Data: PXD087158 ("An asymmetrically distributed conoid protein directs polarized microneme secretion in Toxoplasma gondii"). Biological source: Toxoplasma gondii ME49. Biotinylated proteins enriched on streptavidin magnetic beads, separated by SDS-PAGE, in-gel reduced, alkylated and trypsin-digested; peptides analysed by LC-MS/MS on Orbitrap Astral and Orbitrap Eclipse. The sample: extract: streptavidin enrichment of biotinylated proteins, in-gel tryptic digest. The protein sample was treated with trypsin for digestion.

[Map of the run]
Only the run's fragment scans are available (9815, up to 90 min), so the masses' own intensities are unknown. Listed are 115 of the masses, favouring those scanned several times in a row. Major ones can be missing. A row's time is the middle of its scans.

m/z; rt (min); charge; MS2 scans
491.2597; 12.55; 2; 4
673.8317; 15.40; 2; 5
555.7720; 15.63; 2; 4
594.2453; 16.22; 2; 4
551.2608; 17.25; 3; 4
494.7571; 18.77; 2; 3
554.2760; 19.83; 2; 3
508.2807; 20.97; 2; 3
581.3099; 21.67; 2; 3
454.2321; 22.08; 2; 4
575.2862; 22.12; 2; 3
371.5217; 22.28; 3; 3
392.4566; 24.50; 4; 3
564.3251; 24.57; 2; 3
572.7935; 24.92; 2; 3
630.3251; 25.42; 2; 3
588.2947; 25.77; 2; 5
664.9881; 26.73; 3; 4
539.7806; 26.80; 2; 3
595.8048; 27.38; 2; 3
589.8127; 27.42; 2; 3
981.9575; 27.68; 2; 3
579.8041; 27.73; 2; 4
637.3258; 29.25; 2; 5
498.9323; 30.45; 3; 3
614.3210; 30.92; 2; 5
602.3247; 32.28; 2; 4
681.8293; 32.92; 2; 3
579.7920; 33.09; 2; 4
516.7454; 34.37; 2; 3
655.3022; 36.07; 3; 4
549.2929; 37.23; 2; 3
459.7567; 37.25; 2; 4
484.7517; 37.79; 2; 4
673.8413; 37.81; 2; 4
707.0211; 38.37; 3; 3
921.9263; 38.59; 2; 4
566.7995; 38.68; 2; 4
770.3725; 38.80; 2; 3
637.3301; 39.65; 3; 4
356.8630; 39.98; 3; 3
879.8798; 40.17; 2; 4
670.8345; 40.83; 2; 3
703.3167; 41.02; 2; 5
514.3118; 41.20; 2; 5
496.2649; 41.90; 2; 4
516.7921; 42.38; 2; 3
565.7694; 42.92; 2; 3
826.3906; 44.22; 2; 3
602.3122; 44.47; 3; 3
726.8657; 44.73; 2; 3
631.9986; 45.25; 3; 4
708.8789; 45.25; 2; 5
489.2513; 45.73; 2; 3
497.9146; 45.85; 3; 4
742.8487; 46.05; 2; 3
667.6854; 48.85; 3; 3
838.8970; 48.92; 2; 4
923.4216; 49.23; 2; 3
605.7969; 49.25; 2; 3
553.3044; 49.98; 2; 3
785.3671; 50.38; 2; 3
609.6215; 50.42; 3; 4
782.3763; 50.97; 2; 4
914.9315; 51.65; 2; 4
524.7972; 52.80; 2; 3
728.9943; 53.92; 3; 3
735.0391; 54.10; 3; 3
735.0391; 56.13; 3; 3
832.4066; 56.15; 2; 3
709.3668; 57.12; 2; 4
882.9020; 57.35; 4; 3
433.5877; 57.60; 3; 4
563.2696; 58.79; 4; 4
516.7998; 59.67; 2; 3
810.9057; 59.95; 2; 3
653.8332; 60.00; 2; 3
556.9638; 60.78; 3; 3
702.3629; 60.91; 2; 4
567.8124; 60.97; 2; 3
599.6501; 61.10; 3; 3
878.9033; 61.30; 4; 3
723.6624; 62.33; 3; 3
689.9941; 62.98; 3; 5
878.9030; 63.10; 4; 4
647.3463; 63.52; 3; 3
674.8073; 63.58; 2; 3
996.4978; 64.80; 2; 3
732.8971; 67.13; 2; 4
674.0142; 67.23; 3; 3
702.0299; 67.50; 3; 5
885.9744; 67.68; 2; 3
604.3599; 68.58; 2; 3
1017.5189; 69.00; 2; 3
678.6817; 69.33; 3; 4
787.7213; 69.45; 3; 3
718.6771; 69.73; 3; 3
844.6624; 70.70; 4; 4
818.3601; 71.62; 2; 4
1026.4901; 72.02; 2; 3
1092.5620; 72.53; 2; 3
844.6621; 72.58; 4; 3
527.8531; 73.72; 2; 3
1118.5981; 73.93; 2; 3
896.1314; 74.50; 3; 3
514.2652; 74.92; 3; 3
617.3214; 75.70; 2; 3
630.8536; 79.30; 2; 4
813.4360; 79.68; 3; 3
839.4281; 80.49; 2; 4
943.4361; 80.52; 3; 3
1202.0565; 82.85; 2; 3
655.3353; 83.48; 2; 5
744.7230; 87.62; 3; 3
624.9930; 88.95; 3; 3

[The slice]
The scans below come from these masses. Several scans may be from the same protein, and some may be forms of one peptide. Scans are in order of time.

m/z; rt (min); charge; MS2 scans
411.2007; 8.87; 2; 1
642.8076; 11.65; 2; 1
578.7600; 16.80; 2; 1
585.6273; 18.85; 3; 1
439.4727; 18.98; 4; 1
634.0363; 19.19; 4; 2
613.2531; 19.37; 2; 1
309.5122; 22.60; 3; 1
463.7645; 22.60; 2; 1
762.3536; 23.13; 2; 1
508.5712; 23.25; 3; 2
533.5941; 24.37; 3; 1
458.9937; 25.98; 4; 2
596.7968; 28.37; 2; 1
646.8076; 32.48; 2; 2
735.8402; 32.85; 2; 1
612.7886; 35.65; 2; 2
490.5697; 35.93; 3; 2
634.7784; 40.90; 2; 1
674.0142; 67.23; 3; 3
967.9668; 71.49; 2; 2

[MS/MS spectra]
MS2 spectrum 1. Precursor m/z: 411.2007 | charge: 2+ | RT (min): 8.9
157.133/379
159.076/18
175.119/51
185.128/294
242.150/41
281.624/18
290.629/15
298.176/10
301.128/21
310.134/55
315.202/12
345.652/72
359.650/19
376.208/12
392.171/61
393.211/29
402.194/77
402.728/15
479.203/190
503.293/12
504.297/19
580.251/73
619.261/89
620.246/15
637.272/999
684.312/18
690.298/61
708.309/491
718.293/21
Identified fragments: 175.119 -> y1 +R | 392.171 -> y3 +GC[Carbamidomethyl] | 479.203 -> y4 +S | 580.251 -> y5 +T | 290.629 -> y5(2+) | 637.272 -> y6 +G | 708.309 -> y7 +A | 185.128 -> b2 +LA | 242.150 -> b3 +G | 281.624 -> y5-H2O(2+) | 619.261 -> y6-H2O | 620.246 -> y6-NH3 | 310.134 -> y6-H2O(2+) | 690.298 -> y7-H2O | 345.652 -> y7-H2O(2+) | 157.133 -> a2 | 402.194 -> precursor-H2O(2+) | 159.076 -> int(GT)
Candidates, best first:
1) LAGTSGC[Carbamidomethyl]R (0.99)

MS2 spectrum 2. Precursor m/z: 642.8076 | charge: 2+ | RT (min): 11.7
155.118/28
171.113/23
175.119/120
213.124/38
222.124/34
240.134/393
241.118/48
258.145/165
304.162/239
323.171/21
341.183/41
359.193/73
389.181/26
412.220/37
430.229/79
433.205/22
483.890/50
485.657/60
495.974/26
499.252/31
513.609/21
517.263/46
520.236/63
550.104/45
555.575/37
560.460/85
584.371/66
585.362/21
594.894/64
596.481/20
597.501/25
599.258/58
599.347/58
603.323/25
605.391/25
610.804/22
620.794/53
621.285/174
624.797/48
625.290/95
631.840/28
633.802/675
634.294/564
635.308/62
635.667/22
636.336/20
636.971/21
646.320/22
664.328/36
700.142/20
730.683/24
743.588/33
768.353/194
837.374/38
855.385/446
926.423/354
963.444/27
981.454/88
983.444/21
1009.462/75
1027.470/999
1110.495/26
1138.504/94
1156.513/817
Identified fragments: 175.119 -> y1 +R | 304.162 -> y2 +E | 433.205 -> y3 +E | 520.236 -> y4 +S | 621.285 -> y5 +T | 768.353 -> y6 +F | 855.385 -> y7 +S | 926.423 -> y8 +A | 1027.470 -> y9 +T | 1156.513 -> y10 +E | 258.145 -> b2 +KE | 359.193 -> b3 +T | 430.229 -> b4 +A | 517.263 -> b5 +S | 664.328 -> b6 +F | 981.454 -> b9 +TSE | 1110.495 -> b10 +E | 837.374 -> y7-H2O | 1009.462 -> y9-H2O | 1138.504 -> y10-H2O | 240.134 -> b2-H2O | 241.118 -> b2-NH3 | 341.183 -> b3-H2O | 412.220 -> b4-H2O | 499.252 -> b5-H2O | 646.320 -> b6-H2O | 963.444 -> b9-H2O | 636.336 -> a6 | 633.802 -> precursor-H2O(2+) | 634.294 -> precursor-NH3(2+)
Candidates, best first:
1) KETASFTSEER (0.99)

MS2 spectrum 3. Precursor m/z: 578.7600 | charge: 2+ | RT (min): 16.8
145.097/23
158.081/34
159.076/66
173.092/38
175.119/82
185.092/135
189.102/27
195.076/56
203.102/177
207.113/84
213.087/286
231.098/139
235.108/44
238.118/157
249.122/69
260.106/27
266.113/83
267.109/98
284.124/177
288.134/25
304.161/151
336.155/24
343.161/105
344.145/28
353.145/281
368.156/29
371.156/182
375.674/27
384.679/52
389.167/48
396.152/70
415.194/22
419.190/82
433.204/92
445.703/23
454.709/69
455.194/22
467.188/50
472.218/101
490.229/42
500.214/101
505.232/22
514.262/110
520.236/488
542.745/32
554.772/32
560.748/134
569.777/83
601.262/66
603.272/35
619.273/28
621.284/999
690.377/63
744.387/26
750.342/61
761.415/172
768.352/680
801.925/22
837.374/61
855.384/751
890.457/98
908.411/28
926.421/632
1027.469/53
Against scan 2, this peptide measures about 128.10 Da lighter. Shared peaks include that scan's y2, y3, y4, y5, y6, y7, y8 and y9. Moved by the same mass: that scan's b3 to 231.098 (b2 here), b5 to 389.167 (b4 here).
Identified fragments: 175.119 -> y1 +R | 304.161 -> y2 +E | 433.204 -> y3 +E | 520.236 -> y4 +S | 621.284 -> y5 +T | 768.352 -> y6 +F | 384.679 -> y6(2+) | 855.384 -> y7 +S | 926.421 -> y8 +A | 1027.469 -> y9 +T | 231.098 -> b2 +ET | 389.167 -> b4 +AS | 415.194 -> y3-H2O | 603.272 -> y5-H2O | 750.342 -> y6-H2O | 375.674 -> y6-H2O(2+) | 837.374 -> y7-H2O | 419.190 -> y7-H2O(2+) | 908.411 -> y8-H2O | 454.709 -> y8-H2O(2+) | 505.232 -> y9-H2O(2+) | 213.087 -> b2-H2O | 284.124 -> b3-H2O | 371.156 -> b4-H2O | 619.273 -> b6-H2O | 203.102 -> a2 | 145.097 -> int(TA-CO) | 159.076 -> int(AS) | 173.092 -> int(TA) | 207.113 -> int(SF-CO) | 235.108 -> int(SF) | 249.122 -> int(FT) | 336.155 -> int(SFT)
Candidates, best first:
1) ETASFTSEER (0.99)

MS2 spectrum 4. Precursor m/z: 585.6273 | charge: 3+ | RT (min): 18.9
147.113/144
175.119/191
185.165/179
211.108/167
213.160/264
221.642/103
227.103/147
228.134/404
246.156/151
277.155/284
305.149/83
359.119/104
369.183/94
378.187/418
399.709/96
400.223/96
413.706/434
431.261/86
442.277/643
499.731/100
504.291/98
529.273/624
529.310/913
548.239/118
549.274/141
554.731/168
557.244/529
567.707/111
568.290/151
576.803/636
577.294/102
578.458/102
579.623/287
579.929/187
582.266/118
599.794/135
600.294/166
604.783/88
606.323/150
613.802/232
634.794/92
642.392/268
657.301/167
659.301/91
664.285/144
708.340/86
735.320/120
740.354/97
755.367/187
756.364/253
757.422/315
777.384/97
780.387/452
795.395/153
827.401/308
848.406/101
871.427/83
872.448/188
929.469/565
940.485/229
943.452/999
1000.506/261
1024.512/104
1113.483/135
Identified fragments: 175.119 -> y1 +R | 246.156 -> y2 +A | 442.277 -> y4 +PV | 221.642 -> y4(2+) | 529.310 -> y5 +S | 642.392 -> y6 +L | 757.422 -> y7 +D | 872.448 -> y8 +D | 929.469 -> y9 +G | 1000.506 -> y10 +A | 613.802 -> y12(2+) +PE | 529.273 -> b4 | 755.367 -> b6 +PE | 378.187 -> b6(2+) | 413.706 -> b7(2+) +A | 499.731 -> b9(2+) +GD | 1113.483 -> b10 +D | 557.244 -> b10(2+) | 657.301 -> b12(2+) +LS | 369.183 -> b6-H2O(2+) | 548.239 -> b10-H2O(2+) | 604.783 -> b11-H2O(2+) | 579.623 -> precursor-H2O(3+) | 227.103 -> int(PE) | 359.119 -> int(AGDD)
Candidates, best first:
1) RKEDPEAGDDLSPVAR (0.99)

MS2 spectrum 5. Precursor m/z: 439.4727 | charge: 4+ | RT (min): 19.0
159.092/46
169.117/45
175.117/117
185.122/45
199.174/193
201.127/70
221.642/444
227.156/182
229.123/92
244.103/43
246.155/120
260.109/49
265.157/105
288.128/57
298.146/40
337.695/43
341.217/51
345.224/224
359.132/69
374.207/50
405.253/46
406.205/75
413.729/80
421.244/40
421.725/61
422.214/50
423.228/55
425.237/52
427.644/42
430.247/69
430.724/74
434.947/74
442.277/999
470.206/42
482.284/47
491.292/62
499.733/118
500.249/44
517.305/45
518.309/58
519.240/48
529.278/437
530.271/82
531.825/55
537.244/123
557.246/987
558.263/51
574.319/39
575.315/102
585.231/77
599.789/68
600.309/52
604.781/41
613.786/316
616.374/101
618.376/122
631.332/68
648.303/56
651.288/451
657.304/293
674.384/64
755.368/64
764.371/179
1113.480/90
Same neutral mass as scan 4, at another charge and at about the same time. The peaks in common include scan 4's b9(2+), b10, b10(2+), b12(2+), y1, y2, y4 and y4(2+).
Identified fragments: 175.117 -> y1 +R | 246.155 -> y2 +A | 345.224 -> y3 +V | 442.277 -> y4 +P | 221.642 -> y4(2+) | 265.157 -> y5(2+) +S | 529.278 -> b4 | 755.368 -> b6 +PE | 499.733 -> b9(2+) +AGD | 1113.480 -> b10 +D | 557.246 -> b10(2+) | 613.786 -> b11(2+) +L | 657.304 -> b12(2+) +S | 604.781 -> b11-H2O(2+) | 648.303 -> b12-H2O(2+)
Candidates, best first:
1) RKEDPEAGDDLSPVAR (0.99)

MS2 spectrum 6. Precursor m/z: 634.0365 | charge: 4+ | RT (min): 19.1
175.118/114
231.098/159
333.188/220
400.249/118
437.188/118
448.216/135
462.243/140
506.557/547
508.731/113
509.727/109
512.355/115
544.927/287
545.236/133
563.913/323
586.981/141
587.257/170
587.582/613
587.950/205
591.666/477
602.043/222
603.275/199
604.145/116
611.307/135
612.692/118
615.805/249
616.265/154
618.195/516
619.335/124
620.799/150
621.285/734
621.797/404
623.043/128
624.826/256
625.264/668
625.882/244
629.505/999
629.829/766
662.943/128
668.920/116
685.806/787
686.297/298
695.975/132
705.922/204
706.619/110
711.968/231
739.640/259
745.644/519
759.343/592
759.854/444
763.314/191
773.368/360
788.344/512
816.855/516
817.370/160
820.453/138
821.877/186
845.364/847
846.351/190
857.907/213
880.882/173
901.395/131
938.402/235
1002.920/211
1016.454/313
Identified fragments: 175.118 -> y1 +R | 333.188 -> y3 +SA | 448.216 -> y4 +D | 621.285 -> y11(2+) | 685.806 -> y12(2+) +E | 759.343 -> y13(2+) +F | 506.557 -> y13(3+) | 816.855 -> y14(2+) +D | 845.364 -> y15(2+) +G | 563.913 -> y15(3+) | 880.882 -> y16(2+) +A | 938.402 -> y17(2+) +D | 1002.920 -> y18(2+) +E | 711.968 -> y19(3+) +E | 745.644 -> y20(3+) +T | 788.344 -> y21(3+) +K | 773.368 -> b7 | 1016.454 -> b10 +AGD | 508.731 -> b10(2+) | 821.877 -> b15(2+) | 695.975 -> b19(3+) | 616.265 -> y6-H2O | 437.188 -> y8-H2O(2+) | 231.098 -> int(TE)
Candidates, best first:
1) GLKTEEDAGDFEGRHQEGEDSAR (0.99)

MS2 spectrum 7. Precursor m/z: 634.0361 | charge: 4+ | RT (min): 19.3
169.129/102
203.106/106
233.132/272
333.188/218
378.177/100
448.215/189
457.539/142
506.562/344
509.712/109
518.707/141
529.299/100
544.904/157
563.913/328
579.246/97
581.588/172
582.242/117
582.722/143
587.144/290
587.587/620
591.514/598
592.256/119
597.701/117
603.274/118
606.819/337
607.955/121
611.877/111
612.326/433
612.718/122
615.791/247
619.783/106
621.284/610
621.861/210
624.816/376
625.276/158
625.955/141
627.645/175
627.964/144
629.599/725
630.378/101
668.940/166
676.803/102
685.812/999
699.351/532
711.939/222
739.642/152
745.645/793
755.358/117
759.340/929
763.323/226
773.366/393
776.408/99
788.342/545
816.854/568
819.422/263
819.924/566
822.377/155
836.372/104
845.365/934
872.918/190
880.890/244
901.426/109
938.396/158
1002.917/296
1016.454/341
Same precursor as scan 6 and at about the same time. Recurring here: scan 6's y14(2+), y15(2+), y15(3+), y16(2+), y17(2+), y18(2+), y20(3+) and y21(3+).
Identified fragments: 333.188 -> y3 +SAR | 448.215 -> y4 +D | 763.323 -> y7 +EGE | 621.284 -> y11(2+) | 685.812 -> y12(2+) +E | 457.539 -> y12(3+) | 759.340 -> y13(2+) +F | 506.562 -> y13(3+) | 816.854 -> y14(2+) +D | 544.904 -> y14(3+) | 845.365 -> y15(2+) +G | 563.913 -> y15(3+) | 880.890 -> y16(2+) +A | 587.587 -> y16(3+) | 938.396 -> y17(2+) +D | 1002.917 -> y18(2+) +E | 745.645 -> y20(3+) +TE | 788.342 -> y21(3+) +K | 619.783 -> y22(4+) +L | 529.299 -> b5 | 773.366 -> b7 +ED | 901.426 -> b9 +AG | 1016.454 -> b10 +D | 676.803 -> y12-H2O(2+) | 755.358 -> b7-H2O
Candidates, best first:
1) GLKTEEDAGDFEGRHQEGEDSAR (0.99)

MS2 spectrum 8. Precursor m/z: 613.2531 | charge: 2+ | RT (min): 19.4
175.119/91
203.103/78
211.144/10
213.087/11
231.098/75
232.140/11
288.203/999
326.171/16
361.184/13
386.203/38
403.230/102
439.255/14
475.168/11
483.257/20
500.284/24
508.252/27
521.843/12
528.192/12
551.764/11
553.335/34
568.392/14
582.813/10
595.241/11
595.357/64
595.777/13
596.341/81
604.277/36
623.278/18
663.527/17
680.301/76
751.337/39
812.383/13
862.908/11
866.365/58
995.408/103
Identified fragments: 175.119 -> y1 +R | 232.140 -> y2 +G | 361.184 -> y3 +E | 508.252 -> y4 +F | 623.278 -> y5 +D | 680.301 -> y6 +G | 751.337 -> y7 +A | 866.365 -> y8 +D | 995.408 -> y9 +E | 231.098 -> b2 +TE | 475.168 -> b4 +ED | 213.087 -> b2-H2O | 528.192 -> b5-H2O | 203.103 -> a2
Candidates, best first:
1) TEEDAGDFEGR (0.99)

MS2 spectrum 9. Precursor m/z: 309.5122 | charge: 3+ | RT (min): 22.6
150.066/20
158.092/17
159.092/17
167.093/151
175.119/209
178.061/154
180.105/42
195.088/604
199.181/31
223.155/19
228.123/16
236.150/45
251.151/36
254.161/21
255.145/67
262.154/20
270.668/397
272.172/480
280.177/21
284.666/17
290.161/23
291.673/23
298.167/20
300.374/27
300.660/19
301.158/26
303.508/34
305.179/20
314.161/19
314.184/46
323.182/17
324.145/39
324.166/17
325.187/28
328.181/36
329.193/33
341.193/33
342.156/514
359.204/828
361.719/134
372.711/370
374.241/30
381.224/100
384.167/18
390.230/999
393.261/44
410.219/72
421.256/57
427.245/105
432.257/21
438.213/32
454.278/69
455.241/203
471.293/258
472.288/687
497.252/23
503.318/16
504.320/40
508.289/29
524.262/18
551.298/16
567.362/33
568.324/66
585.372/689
Identified fragments: 175.119 -> y1 +R | 272.172 -> y2 +P | 359.204 -> y3 +S | 180.105 -> y3(2+) | 472.288 -> y4 +L | 585.372 -> y5 +L | 361.719 -> y6(2+) +H | 390.230 -> y7(2+) +G | 342.156 -> b3 +FGH | 455.241 -> b4 +L | 228.123 -> b4(2+) | 568.324 -> b5 +L | 284.666 -> b5(2+) | 328.181 -> b6(2+) +S | 158.092 -> y1-NH3 | 254.161 -> y2-H2O | 255.145 -> y2-NH3 | 341.193 -> y3-H2O | 454.278 -> y4-H2O | 567.362 -> y5-H2O | 381.224 -> y7-H2O(2+) | 324.145 -> b3-H2O | 314.161 -> a3 | 427.245 -> a4 | 303.508 -> precursor-H2O(3+) | 167.093 -> int(GH-CO) | 195.088 -> int(GH) | 223.155 -> int(HL-CO) | 251.151 -> int(HL) | 421.256 -> int(GHLL)
Candidates, best first:
1) FGHLLSPR (0.99)

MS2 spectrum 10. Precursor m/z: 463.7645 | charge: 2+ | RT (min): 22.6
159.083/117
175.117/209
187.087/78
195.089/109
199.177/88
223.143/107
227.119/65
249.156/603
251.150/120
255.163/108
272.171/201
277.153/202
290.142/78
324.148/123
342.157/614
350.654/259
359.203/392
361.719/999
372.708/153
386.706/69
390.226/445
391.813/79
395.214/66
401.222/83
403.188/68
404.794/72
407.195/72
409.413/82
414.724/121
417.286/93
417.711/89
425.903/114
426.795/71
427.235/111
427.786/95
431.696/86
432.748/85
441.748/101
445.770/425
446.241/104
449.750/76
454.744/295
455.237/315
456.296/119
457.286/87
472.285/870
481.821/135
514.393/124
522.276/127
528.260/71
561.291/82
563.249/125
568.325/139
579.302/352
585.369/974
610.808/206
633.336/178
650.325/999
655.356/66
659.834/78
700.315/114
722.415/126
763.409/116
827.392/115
The same neutral mass as scan 9, in a different charge state and at about the same time. Recurring here: scan 9's b5, y1, y2, y3, y4, y5, y6(2+) and y7(2+).
Identified fragments: 175.117 -> y1 +R | 272.171 -> y2 +P | 359.203 -> y3 +S | 472.285 -> y4 +L | 585.369 -> y5 +L | 361.719 -> y6(2+) +H | 390.226 -> y7(2+) +G | 342.157 -> b3 +FGH | 455.237 -> b4 +L | 568.325 -> b5 +L | 655.356 -> b6 +S | 187.087 -> b2-H2O | 324.148 -> b3-H2O | 195.089 -> int(GH) | 251.150 -> int(HL)
Candidates, best first:
1) FGHLLSPR (0.99)

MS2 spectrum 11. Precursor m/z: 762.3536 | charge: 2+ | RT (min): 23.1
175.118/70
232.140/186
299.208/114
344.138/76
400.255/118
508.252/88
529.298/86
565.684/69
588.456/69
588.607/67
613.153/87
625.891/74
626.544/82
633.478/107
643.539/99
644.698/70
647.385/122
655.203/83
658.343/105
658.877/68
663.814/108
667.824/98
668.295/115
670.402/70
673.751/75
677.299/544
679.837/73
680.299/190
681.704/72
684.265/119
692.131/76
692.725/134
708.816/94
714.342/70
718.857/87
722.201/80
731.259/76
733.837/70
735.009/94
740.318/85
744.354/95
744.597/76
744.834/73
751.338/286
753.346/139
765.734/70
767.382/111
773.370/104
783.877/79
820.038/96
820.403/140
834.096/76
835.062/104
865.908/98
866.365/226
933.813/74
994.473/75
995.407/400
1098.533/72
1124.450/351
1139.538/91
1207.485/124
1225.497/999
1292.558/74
Relative to scan 8, the neutral mass is about 298.20 Da heavier. The peaks in common include scan 8's y1, y2, y4, y6, y7, y8 and y9. Moved by the same mass: that scan's b2 to 529.298 (b5 here), b4 to 773.370 (b7 here).
Identified fragments: 175.118 -> y1 +R | 232.140 -> y2 +G | 508.252 -> y4 +FE | 680.299 -> y6 +GD | 751.338 -> y7 +A | 866.365 -> y8 +D | 995.407 -> y9 +E | 1124.450 -> y10 +E | 1225.497 -> y11 +T | 677.299 -> y12(2+) +K | 733.837 -> y13(2+) +L | 299.208 -> b3 +GLK | 400.255 -> b4 +T | 529.298 -> b5 +E | 658.343 -> b6 +E | 773.370 -> b7 +D | 1292.558 -> b12 | 1207.485 -> y11-H2O | 668.295 -> y12-H2O(2+) | 753.346 -> precursor-H2O(2+)
Candidates, best first:
1) GLKTEEDAGDFEGR (0.99)

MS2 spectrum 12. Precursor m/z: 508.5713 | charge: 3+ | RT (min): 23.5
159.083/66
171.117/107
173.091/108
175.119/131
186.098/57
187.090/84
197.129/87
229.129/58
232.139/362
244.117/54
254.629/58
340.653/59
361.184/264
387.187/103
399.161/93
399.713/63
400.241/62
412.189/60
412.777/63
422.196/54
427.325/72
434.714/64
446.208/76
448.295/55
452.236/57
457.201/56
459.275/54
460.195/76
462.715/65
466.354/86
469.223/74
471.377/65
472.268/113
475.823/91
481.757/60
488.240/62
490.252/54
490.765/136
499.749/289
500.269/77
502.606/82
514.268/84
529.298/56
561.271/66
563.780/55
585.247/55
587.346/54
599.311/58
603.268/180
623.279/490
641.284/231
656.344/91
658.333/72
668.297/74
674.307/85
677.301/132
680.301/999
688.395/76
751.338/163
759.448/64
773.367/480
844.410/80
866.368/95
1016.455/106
Same neutral mass as scan 11, at another charge and at about the same time. Shared peaks include that scan's b5, b7, y1, y2, y6, y7, y8 and y12(2+).
Identified fragments: 175.119 -> y1 +R | 232.139 -> y2 +G | 361.184 -> y3 +E | 254.629 -> y4(2+) +F | 623.279 -> y5 +D | 680.301 -> y6 +G | 340.653 -> y6(2+) | 751.338 -> y7 +A | 866.368 -> y8 +D | 677.301 -> y12(2+) | 529.298 -> b5 | 773.367 -> b7 +ED | 387.187 -> b7(2+) | 844.410 -> b8 +A | 1016.455 -> b10 +GD | 668.297 -> y12-H2O(2+)
Candidates, best first:
1) GLKTEEDAGDFEGR (0.99)

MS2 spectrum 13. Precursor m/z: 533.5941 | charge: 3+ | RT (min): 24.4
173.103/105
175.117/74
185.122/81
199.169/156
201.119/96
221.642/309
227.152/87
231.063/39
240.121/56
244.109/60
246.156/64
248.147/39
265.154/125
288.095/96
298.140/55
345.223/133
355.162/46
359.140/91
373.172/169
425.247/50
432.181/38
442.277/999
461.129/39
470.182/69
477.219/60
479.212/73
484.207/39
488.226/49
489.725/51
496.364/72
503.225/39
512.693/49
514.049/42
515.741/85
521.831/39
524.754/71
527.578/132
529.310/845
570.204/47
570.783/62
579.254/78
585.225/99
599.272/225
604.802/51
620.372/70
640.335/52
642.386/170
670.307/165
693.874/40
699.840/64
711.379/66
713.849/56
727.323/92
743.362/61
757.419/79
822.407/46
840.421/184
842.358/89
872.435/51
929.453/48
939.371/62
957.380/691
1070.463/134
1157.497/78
Relative to scan 4, this peptide measures about 156.10 Da lighter. The peaks in common include scan 4's y1, y2, y4, y4(2+), y5, y6, y7 and y8. Moved by the same mass, divided by the ion's charge: that scan's b4 to 373.172 (b3 here), b6 to 599.272 (b5 here), b10 to 957.380 (b9 here), b12(2+) to 579.254 (b11(2+) here).
Identified fragments: 175.117 -> y1 +R | 246.156 -> y2 +A | 345.223 -> y3 +V | 442.277 -> y4 +P | 221.642 -> y4(2+) | 529.310 -> y5 +S | 265.154 -> y5(2+) | 642.386 -> y6 +L | 757.419 -> y7 +D | 872.435 -> y8 +D | 373.172 -> b3 +KED | 599.272 -> b5 +PE | 670.307 -> b6 +A | 727.323 -> b7 +G | 842.358 -> b8 +D | 957.380 -> b9 +D | 1070.463 -> b10 +L | 1157.497 -> b11 +S | 579.254 -> b11(2+) | 425.247 -> y4-NH3 | 604.802 -> y12-H2O(2+) | 355.162 -> b3-H2O | 939.371 -> b9-H2O | 470.182 -> b9-H2O(2+) | 231.063 -> int(DD) | 298.140 -> int(PEA)
Candidates, best first:
1) KEDPEAGDDLSPVAR (0.99)

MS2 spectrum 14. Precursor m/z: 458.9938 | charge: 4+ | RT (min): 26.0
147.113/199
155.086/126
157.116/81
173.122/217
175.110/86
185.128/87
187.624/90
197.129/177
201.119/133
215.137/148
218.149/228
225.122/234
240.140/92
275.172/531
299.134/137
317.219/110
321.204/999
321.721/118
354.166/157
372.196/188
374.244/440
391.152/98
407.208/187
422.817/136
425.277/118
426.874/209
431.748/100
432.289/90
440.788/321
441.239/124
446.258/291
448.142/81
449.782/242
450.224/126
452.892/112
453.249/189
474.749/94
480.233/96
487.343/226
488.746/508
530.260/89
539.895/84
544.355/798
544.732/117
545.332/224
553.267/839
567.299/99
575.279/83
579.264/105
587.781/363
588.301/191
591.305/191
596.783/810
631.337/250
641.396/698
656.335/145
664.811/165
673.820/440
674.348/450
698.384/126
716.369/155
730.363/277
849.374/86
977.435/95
Identified fragments: 147.113 -> y1 +K | 218.149 -> y2 +A | 275.172 -> y3 +G | 374.244 -> y4 +V | 187.624 -> y4(2+) | 544.355 -> y6 +GL | 641.396 -> y7 +P | 321.204 -> y7(2+) | 698.384 -> b6 | 407.208 -> b7(2+) +D | 488.746 -> b8(2+) +Y | 553.267 -> b9(2+) +E | 596.783 -> b10(2+) +S | 673.820 -> b12(2+) +PG | 730.363 -> b13(2+) +L | 201.119 -> y2-NH3 | 480.233 -> b8-NH3(2+) | 587.781 -> b10-H2O(2+) | 664.811 -> b12-H2O(2+)
Candidates, best first:
1) KQDLRGDYESPGLVGAK (0.99)

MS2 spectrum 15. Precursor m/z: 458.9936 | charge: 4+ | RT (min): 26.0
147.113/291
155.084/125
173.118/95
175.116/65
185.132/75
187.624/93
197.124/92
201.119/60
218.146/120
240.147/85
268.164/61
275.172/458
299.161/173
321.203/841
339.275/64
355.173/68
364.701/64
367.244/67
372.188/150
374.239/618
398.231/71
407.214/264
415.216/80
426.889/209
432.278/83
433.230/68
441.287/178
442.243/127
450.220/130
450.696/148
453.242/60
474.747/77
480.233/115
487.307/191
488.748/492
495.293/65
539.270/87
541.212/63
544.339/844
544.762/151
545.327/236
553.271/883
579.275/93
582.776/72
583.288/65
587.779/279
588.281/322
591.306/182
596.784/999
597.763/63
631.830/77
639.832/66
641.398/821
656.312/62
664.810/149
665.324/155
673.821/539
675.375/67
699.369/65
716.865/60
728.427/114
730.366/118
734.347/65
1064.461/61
The same precursor as scan 14 and at about the same time. Shared peaks include scan 14's b13(2+), y1, y2, y3, y4, y4(2+), y7 and y7(2+).
Identified fragments: 147.113 -> y1 +K | 218.146 -> y2 +A | 275.172 -> y3 +G | 374.239 -> y4 +V | 187.624 -> y4(2+) | 544.339 -> y6 +GL | 641.398 -> y7 +P | 321.203 -> y7(2+) | 728.427 -> y8 +S | 372.188 -> b3 +KQD | 407.214 -> b7(2+) | 488.748 -> b8(2+) +Y | 553.271 -> b9(2+) +E | 596.784 -> b10(2+) +S | 673.821 -> b12(2+) +PG | 730.366 -> b13(2+) +L | 539.270 -> b15(3+) +VG | 480.233 -> b8-NH3(2+) | 544.762 -> b9-NH3(2+) | 587.779 -> b10-H2O(2+) | 664.810 -> b12-H2O(2+) | 268.164 -> int(PGL) | 442.243 -> int(DLRG) | 495.293 -> int(PGLVGA) | 588.281 -> b10-H2O(2+) isotope
Candidates, best first:
1) KQDLRGDYESPGLVGAK (0.99)

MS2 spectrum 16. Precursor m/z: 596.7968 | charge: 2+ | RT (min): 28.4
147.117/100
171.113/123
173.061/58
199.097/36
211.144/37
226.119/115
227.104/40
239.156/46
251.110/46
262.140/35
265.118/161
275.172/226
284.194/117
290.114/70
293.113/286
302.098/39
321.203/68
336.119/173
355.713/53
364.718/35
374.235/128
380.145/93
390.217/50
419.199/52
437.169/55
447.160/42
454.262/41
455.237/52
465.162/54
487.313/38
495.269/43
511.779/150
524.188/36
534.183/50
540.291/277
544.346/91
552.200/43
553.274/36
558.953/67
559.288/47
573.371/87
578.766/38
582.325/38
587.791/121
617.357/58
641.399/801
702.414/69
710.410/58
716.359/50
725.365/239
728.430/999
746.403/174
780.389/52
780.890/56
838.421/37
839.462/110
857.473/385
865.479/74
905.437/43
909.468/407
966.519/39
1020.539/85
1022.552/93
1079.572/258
Against scan 15, this peptide measures about 640.37 Da lighter. Recurring here: that scan's y3, y6, y7, y7(2+) and y8.
Identified fragments: 275.172 -> y3 +GAK | 544.346 -> y6 +GLV | 641.399 -> y7 +P | 321.203 -> y7(2+) | 728.430 -> y8 +S | 364.718 -> y8(2+) | 857.473 -> y9 +E | 1020.539 -> y10 +Y | 336.119 -> b3 +GDY | 465.162 -> b4 +E | 355.713 -> y8-H2O(2+) | 839.462 -> y9-H2O | 534.183 -> b5-H2O | 437.169 -> a4 | 587.791 -> precursor-H2O(2+) | 265.118 -> int(YE-CO) | 293.113 -> int(YE) | 380.145 -> int(YES)
Candidates, best first:
1) GDYESPGLVGAK (0.99)
Likely also present: IGLYENLKDK [z=2] - 171.113 -> b2 | 262.140 -> y2 | 746.403 -> y6 | 909.468 -> y7 | 1022.552 -> y8 | 1079.572 -> y9

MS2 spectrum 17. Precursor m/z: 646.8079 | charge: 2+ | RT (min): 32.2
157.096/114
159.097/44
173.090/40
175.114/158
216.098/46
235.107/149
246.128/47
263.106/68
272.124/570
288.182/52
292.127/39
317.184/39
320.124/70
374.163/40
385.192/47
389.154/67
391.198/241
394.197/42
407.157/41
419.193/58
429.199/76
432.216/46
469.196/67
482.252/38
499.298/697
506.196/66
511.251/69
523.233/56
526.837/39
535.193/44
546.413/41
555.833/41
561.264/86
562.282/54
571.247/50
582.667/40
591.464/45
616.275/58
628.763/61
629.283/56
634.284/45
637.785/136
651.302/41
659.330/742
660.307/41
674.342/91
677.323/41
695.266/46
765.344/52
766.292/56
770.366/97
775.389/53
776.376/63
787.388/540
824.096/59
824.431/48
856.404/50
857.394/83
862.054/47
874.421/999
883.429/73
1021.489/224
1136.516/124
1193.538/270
Identified fragments: 499.298 -> y4 | 659.330 -> y5 +C[Carbamidomethyl] | 787.388 -> y6 +Q | 394.197 -> y6(2+) | 874.421 -> y7 +S | 1021.489 -> y8 +F | 511.251 -> y8(2+) | 1136.516 -> y9 +D | 1193.538 -> y10 +G | 157.096 -> b2 +VG | 272.124 -> b3 +D | 419.193 -> b4 +F | 634.284 -> b6 +SQ | 770.366 -> y6-NH3 | 856.404 -> y7-H2O | 857.394 -> y7-NH3 | 429.199 -> y7-NH3(2+) | 616.275 -> b6-H2O | 391.198 -> a4 | 216.098 -> int(SQ) | 235.107 -> int(FS) | 320.124 -> int(GDF) | 407.157 -> int(GDFS)
Candidates, best first:
1) VGDFSQC[Carbamidomethyl]PNLR (0.99)

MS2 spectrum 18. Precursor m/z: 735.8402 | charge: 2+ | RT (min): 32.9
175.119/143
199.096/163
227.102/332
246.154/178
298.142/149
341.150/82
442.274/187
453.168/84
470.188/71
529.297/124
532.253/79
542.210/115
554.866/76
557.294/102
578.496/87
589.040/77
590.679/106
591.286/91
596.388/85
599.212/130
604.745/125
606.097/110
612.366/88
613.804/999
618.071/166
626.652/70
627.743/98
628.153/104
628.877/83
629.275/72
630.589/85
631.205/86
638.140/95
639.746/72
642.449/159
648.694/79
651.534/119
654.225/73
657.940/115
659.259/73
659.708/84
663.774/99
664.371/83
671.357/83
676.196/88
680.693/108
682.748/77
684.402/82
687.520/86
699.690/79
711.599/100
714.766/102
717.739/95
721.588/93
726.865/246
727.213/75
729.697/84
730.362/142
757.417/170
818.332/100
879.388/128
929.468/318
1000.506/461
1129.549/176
Relative to scan 13, the neutral mass is about 128.09 Da lighter. The peaks in common include that scan's y1, y2, y4 and y7. Shifted by that mass: that scan's b6 to 542.210 (b5 here).
Identified fragments: 175.119 -> y1 +R | 246.154 -> y2 +A | 442.274 -> y4 +PV | 757.417 -> y7 +DLS | 929.468 -> y9 +GD | 1000.506 -> y10 +A | 1129.549 -> y11 +E | 613.804 -> y12(2+) +P | 542.210 -> b5 | 298.142 -> int(PEA) | 470.188 -> int(PEAGD)
Candidates, best first:
1) EDPEAGDDLSPVAR (0.99)

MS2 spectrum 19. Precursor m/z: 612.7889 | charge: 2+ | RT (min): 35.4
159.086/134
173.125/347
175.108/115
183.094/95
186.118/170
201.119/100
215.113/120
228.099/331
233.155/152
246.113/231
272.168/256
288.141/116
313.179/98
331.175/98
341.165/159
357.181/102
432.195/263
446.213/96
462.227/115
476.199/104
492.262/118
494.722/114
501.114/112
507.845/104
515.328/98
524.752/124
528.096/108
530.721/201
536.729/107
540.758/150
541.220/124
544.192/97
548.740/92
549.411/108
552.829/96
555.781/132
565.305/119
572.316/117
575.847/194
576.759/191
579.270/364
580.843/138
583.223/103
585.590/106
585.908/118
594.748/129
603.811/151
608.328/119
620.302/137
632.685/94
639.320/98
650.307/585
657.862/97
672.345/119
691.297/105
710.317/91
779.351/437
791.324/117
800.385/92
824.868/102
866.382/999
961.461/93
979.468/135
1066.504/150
Identified fragments: 272.168 -> y2 +PR | 579.270 -> y4 +FC[Carbamidomethyl] | 650.307 -> y5 +A | 779.351 -> y6 +E | 866.382 -> y7 +S | 979.468 -> y8 +L | 1066.504 -> y9 +S | 961.461 -> y8-H2O | 524.752 -> y9-H2O(2+) | 228.099 -> b3-H2O | 476.199 -> int(AFC[Carbamidomethyl]P)
Candidates, best first:
1) ASSLSEAFC[Carbamidomethyl]PR (0.99)

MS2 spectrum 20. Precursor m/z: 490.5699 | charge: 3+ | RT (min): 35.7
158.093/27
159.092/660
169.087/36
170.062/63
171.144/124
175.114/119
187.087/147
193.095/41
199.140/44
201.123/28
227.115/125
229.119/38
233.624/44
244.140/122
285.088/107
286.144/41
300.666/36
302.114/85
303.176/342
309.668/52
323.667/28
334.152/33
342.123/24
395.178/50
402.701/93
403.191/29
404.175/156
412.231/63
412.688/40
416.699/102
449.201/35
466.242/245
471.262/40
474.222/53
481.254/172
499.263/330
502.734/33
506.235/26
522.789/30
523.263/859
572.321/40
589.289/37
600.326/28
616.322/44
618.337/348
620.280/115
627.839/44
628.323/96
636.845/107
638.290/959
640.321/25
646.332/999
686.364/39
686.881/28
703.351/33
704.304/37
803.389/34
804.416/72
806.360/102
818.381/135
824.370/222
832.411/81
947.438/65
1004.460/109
Identified fragments: 303.176 -> y3 +GAR | 466.242 -> y4 +Y | 233.624 -> y4(2+) | 523.263 -> y5 +G | 638.290 -> y6 +D | 824.370 -> y7 +W | 412.688 -> y7(2+) | 244.140 -> b2 +SR | 412.231 -> b4 +PA | 499.263 -> b5 +S | 646.332 -> b6 +F | 323.667 -> b6(2+) | 832.411 -> b7 +W | 947.438 -> b8 +D | 474.222 -> b8(2+) | 1004.460 -> b9 +G | 502.734 -> b9(2+) | 158.093 -> y1-NH3 | 506.235 -> y5-NH3 | 620.280 -> y6-H2O | 806.360 -> y7-H2O | 404.175 -> y7-NH3(2+) | 227.115 -> b2-NH3 | 481.254 -> b5-H2O | 628.323 -> b6-H2O | 618.337 -> a6 | 804.416 -> a7 | 302.114 -> int(WD) | 704.304 -> int(PASFWD) | 159.092 -> W immonium
Candidates, best first:
1) SRPASFWDGYGAR (0.99)

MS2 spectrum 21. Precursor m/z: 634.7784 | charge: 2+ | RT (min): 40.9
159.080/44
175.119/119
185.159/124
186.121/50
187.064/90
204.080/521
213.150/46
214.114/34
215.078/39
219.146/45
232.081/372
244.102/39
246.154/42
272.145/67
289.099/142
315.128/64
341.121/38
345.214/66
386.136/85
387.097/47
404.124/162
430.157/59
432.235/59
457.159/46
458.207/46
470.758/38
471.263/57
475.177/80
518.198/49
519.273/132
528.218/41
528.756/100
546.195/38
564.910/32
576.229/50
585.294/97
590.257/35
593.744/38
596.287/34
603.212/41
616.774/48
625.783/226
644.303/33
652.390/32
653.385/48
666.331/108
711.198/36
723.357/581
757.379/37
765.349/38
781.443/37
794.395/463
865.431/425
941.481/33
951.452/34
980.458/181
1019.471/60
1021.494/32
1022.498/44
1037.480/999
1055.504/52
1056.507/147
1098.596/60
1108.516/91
Identified fragments: 175.119 -> y1 +R | 246.154 -> y2 +A | 432.235 -> y3 +W | 519.273 -> y4 +S | 666.331 -> y5 +F | 723.357 -> y6 +G | 794.395 -> y7 +A | 865.431 -> y8 +A | 980.458 -> y9 +D | 1037.480 -> y10 +G | 1108.516 -> y11 +A | 289.099 -> b3 +C[Carbamidomethyl]AG | 404.124 -> b4 +D | 546.195 -> b6 +AA | 1019.471 -> y10-H2O | 204.080 -> a2 | 315.128 -> int(AGDA)
Candidates, best first:
1) C[Carbamidomethyl]AGDAAGFSWAR (0.99)

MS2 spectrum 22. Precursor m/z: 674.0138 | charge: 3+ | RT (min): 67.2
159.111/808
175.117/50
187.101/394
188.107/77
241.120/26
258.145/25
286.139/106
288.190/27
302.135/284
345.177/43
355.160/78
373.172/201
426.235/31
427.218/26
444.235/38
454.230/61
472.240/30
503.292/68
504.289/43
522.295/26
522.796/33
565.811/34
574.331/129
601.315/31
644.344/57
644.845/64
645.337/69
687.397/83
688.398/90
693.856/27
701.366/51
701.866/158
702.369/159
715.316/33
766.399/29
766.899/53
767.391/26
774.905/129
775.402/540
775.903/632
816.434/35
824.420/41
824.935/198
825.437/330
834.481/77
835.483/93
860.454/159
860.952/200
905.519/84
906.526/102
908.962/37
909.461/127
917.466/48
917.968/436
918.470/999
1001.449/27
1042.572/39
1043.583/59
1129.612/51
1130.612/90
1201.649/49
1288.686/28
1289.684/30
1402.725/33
Identified fragments: 175.117 -> y1 +R | 503.292 -> y4 +SQL | 574.331 -> y5 +A | 834.481 -> y7 +FL | 905.519 -> y8 +A | 1042.572 -> y9 +H | 1129.612 -> y10 +S | 644.344 -> y12(2+) +SA | 701.366 -> y13(2+) +N | 774.905 -> y14(2+) +F | 917.466 -> y17(2+) +DAV | 302.135 -> b3 +SVD | 373.172 -> b4 +A | 472.240 -> b5 +V | 355.160 -> b4-H2O | 454.230 -> b5-H2O | 159.111 -> a2 | 345.177 -> a4 | 286.139 -> int(VDA) | 644.845 -> y12(2+) isotope
Candidates, best first:
1) SVDAVFNSASHAFLASQLR (0.99)

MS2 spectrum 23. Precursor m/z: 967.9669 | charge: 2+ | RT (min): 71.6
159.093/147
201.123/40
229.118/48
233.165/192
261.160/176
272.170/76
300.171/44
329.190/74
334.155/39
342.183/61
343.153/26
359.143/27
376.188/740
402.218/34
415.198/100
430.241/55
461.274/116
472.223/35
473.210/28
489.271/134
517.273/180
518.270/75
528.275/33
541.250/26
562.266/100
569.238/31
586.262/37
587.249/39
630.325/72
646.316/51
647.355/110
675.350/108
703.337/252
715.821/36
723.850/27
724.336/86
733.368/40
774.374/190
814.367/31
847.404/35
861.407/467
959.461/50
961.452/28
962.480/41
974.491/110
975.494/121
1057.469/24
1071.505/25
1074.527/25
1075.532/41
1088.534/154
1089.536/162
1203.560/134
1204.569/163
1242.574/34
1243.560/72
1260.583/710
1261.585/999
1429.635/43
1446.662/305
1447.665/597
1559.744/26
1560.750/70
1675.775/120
Identified fragments: 272.170 -> y2 +PR | 329.190 -> y3 +G | 430.241 -> y4 +T | 517.273 -> y5 +S | 646.316 -> y6 +E | 703.337 -> y7 +G | 774.374 -> y8 +A | 861.407 -> y9 +S | 974.491 -> y10 +L | 1088.534 -> y11 +N | 1203.560 -> y12 +D | 1260.583 -> y13 +G | 1446.662 -> y14 +W | 1559.744 -> y15 +L | 261.160 -> b2 +FL | 376.188 -> b3 +D | 489.271 -> b4 +L | 675.350 -> b5 +W | 847.404 -> b7 +GD | 1074.527 -> b9 +NL | 1071.505 -> y11-NH3 | 1242.574 -> y13-H2O | 1243.560 -> y13-NH3 | 1429.635 -> y14-NH3 | 233.165 -> a2 | 461.274 -> a4 | 647.355 -> a5 | 959.461 -> precursor-NH3(2+) | 201.123 -> int(LS) | 229.118 -> int(LD) | 300.171 -> int(LW) | 415.198 -> int(DLW) | 472.223 -> int(DLWG) | 159.093 -> W immonium | 975.494 -> y10 isotope | 1089.536 -> y11 isotope | 1204.569 -> y12 isotope | 1261.585 -> y13 isotope
Candidates, best first:
1) FLDLWGDNLSAGESTGPR (0.99)

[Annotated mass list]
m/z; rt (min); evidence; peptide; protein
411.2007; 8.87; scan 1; LAGTSGC[Carbamidomethyl]R; AP2XI2
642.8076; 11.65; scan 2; KETASFTSEER; AP2XI2
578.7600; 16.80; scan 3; ETASFTSEER; AP2XI2
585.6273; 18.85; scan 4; RKEDPEAGDDLSPVAR; AP2XI2
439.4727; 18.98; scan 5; RKEDPEAGDDLSPVAR; AP2XI2
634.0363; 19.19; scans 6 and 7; GLKTEEDAGDFEGRHQEGEDSAR; AP2XI2
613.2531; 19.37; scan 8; TEEDAGDFEGR; AP2XI2
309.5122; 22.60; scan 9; FGHLLSPR; AP2XI2
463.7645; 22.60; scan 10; FGHLLSPR; AP2XI2
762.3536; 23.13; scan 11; GLKTEEDAGDFEGR; AP2XI2
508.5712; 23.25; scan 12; GLKTEEDAGDFEGR; AP2XI2
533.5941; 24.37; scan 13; KEDPEAGDDLSPVAR; AP2XI2
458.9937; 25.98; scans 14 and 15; KQDLRGDYESPGLVGAK; AP2XI2
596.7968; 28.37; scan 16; GDYESPGLVGAK; AP2XI2
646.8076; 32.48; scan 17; VGDFSQC[Carbamidomethyl]PNLR; AP2XI2
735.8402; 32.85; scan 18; EDPEAGDDLSPVAR; AP2XI2
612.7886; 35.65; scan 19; ASSLSEAFC[Carbamidomethyl]PR; AP2XI2
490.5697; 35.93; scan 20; SRPASFWDGYGAR; AP2XI2
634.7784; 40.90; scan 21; C[Carbamidomethyl]AGDAAGFSWAR; AP2XI2
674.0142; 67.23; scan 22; SVDAVFNSASHAFLASQLR; AP2XI2
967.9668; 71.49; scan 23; FLDLWGDNLSAGESTGPR; AP2XI2

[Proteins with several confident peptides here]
- Scans 1, 2, 3, 4, 5, 6, 7, 8, 9, 10, 11, 12, 13, 14, 15, 16, 17, 18, 19, 20, 21, 22 and 23: 18 peptides of AP2 domain transcription factor AP2XI-2 (AP2XI2, A0A125YJB8). These scans cover residues 1054-1095, 1148-1160, 1169-1179, 1185-1192, 1228-1257, 1272-1315 and 1338-1356 of its 2243 residues.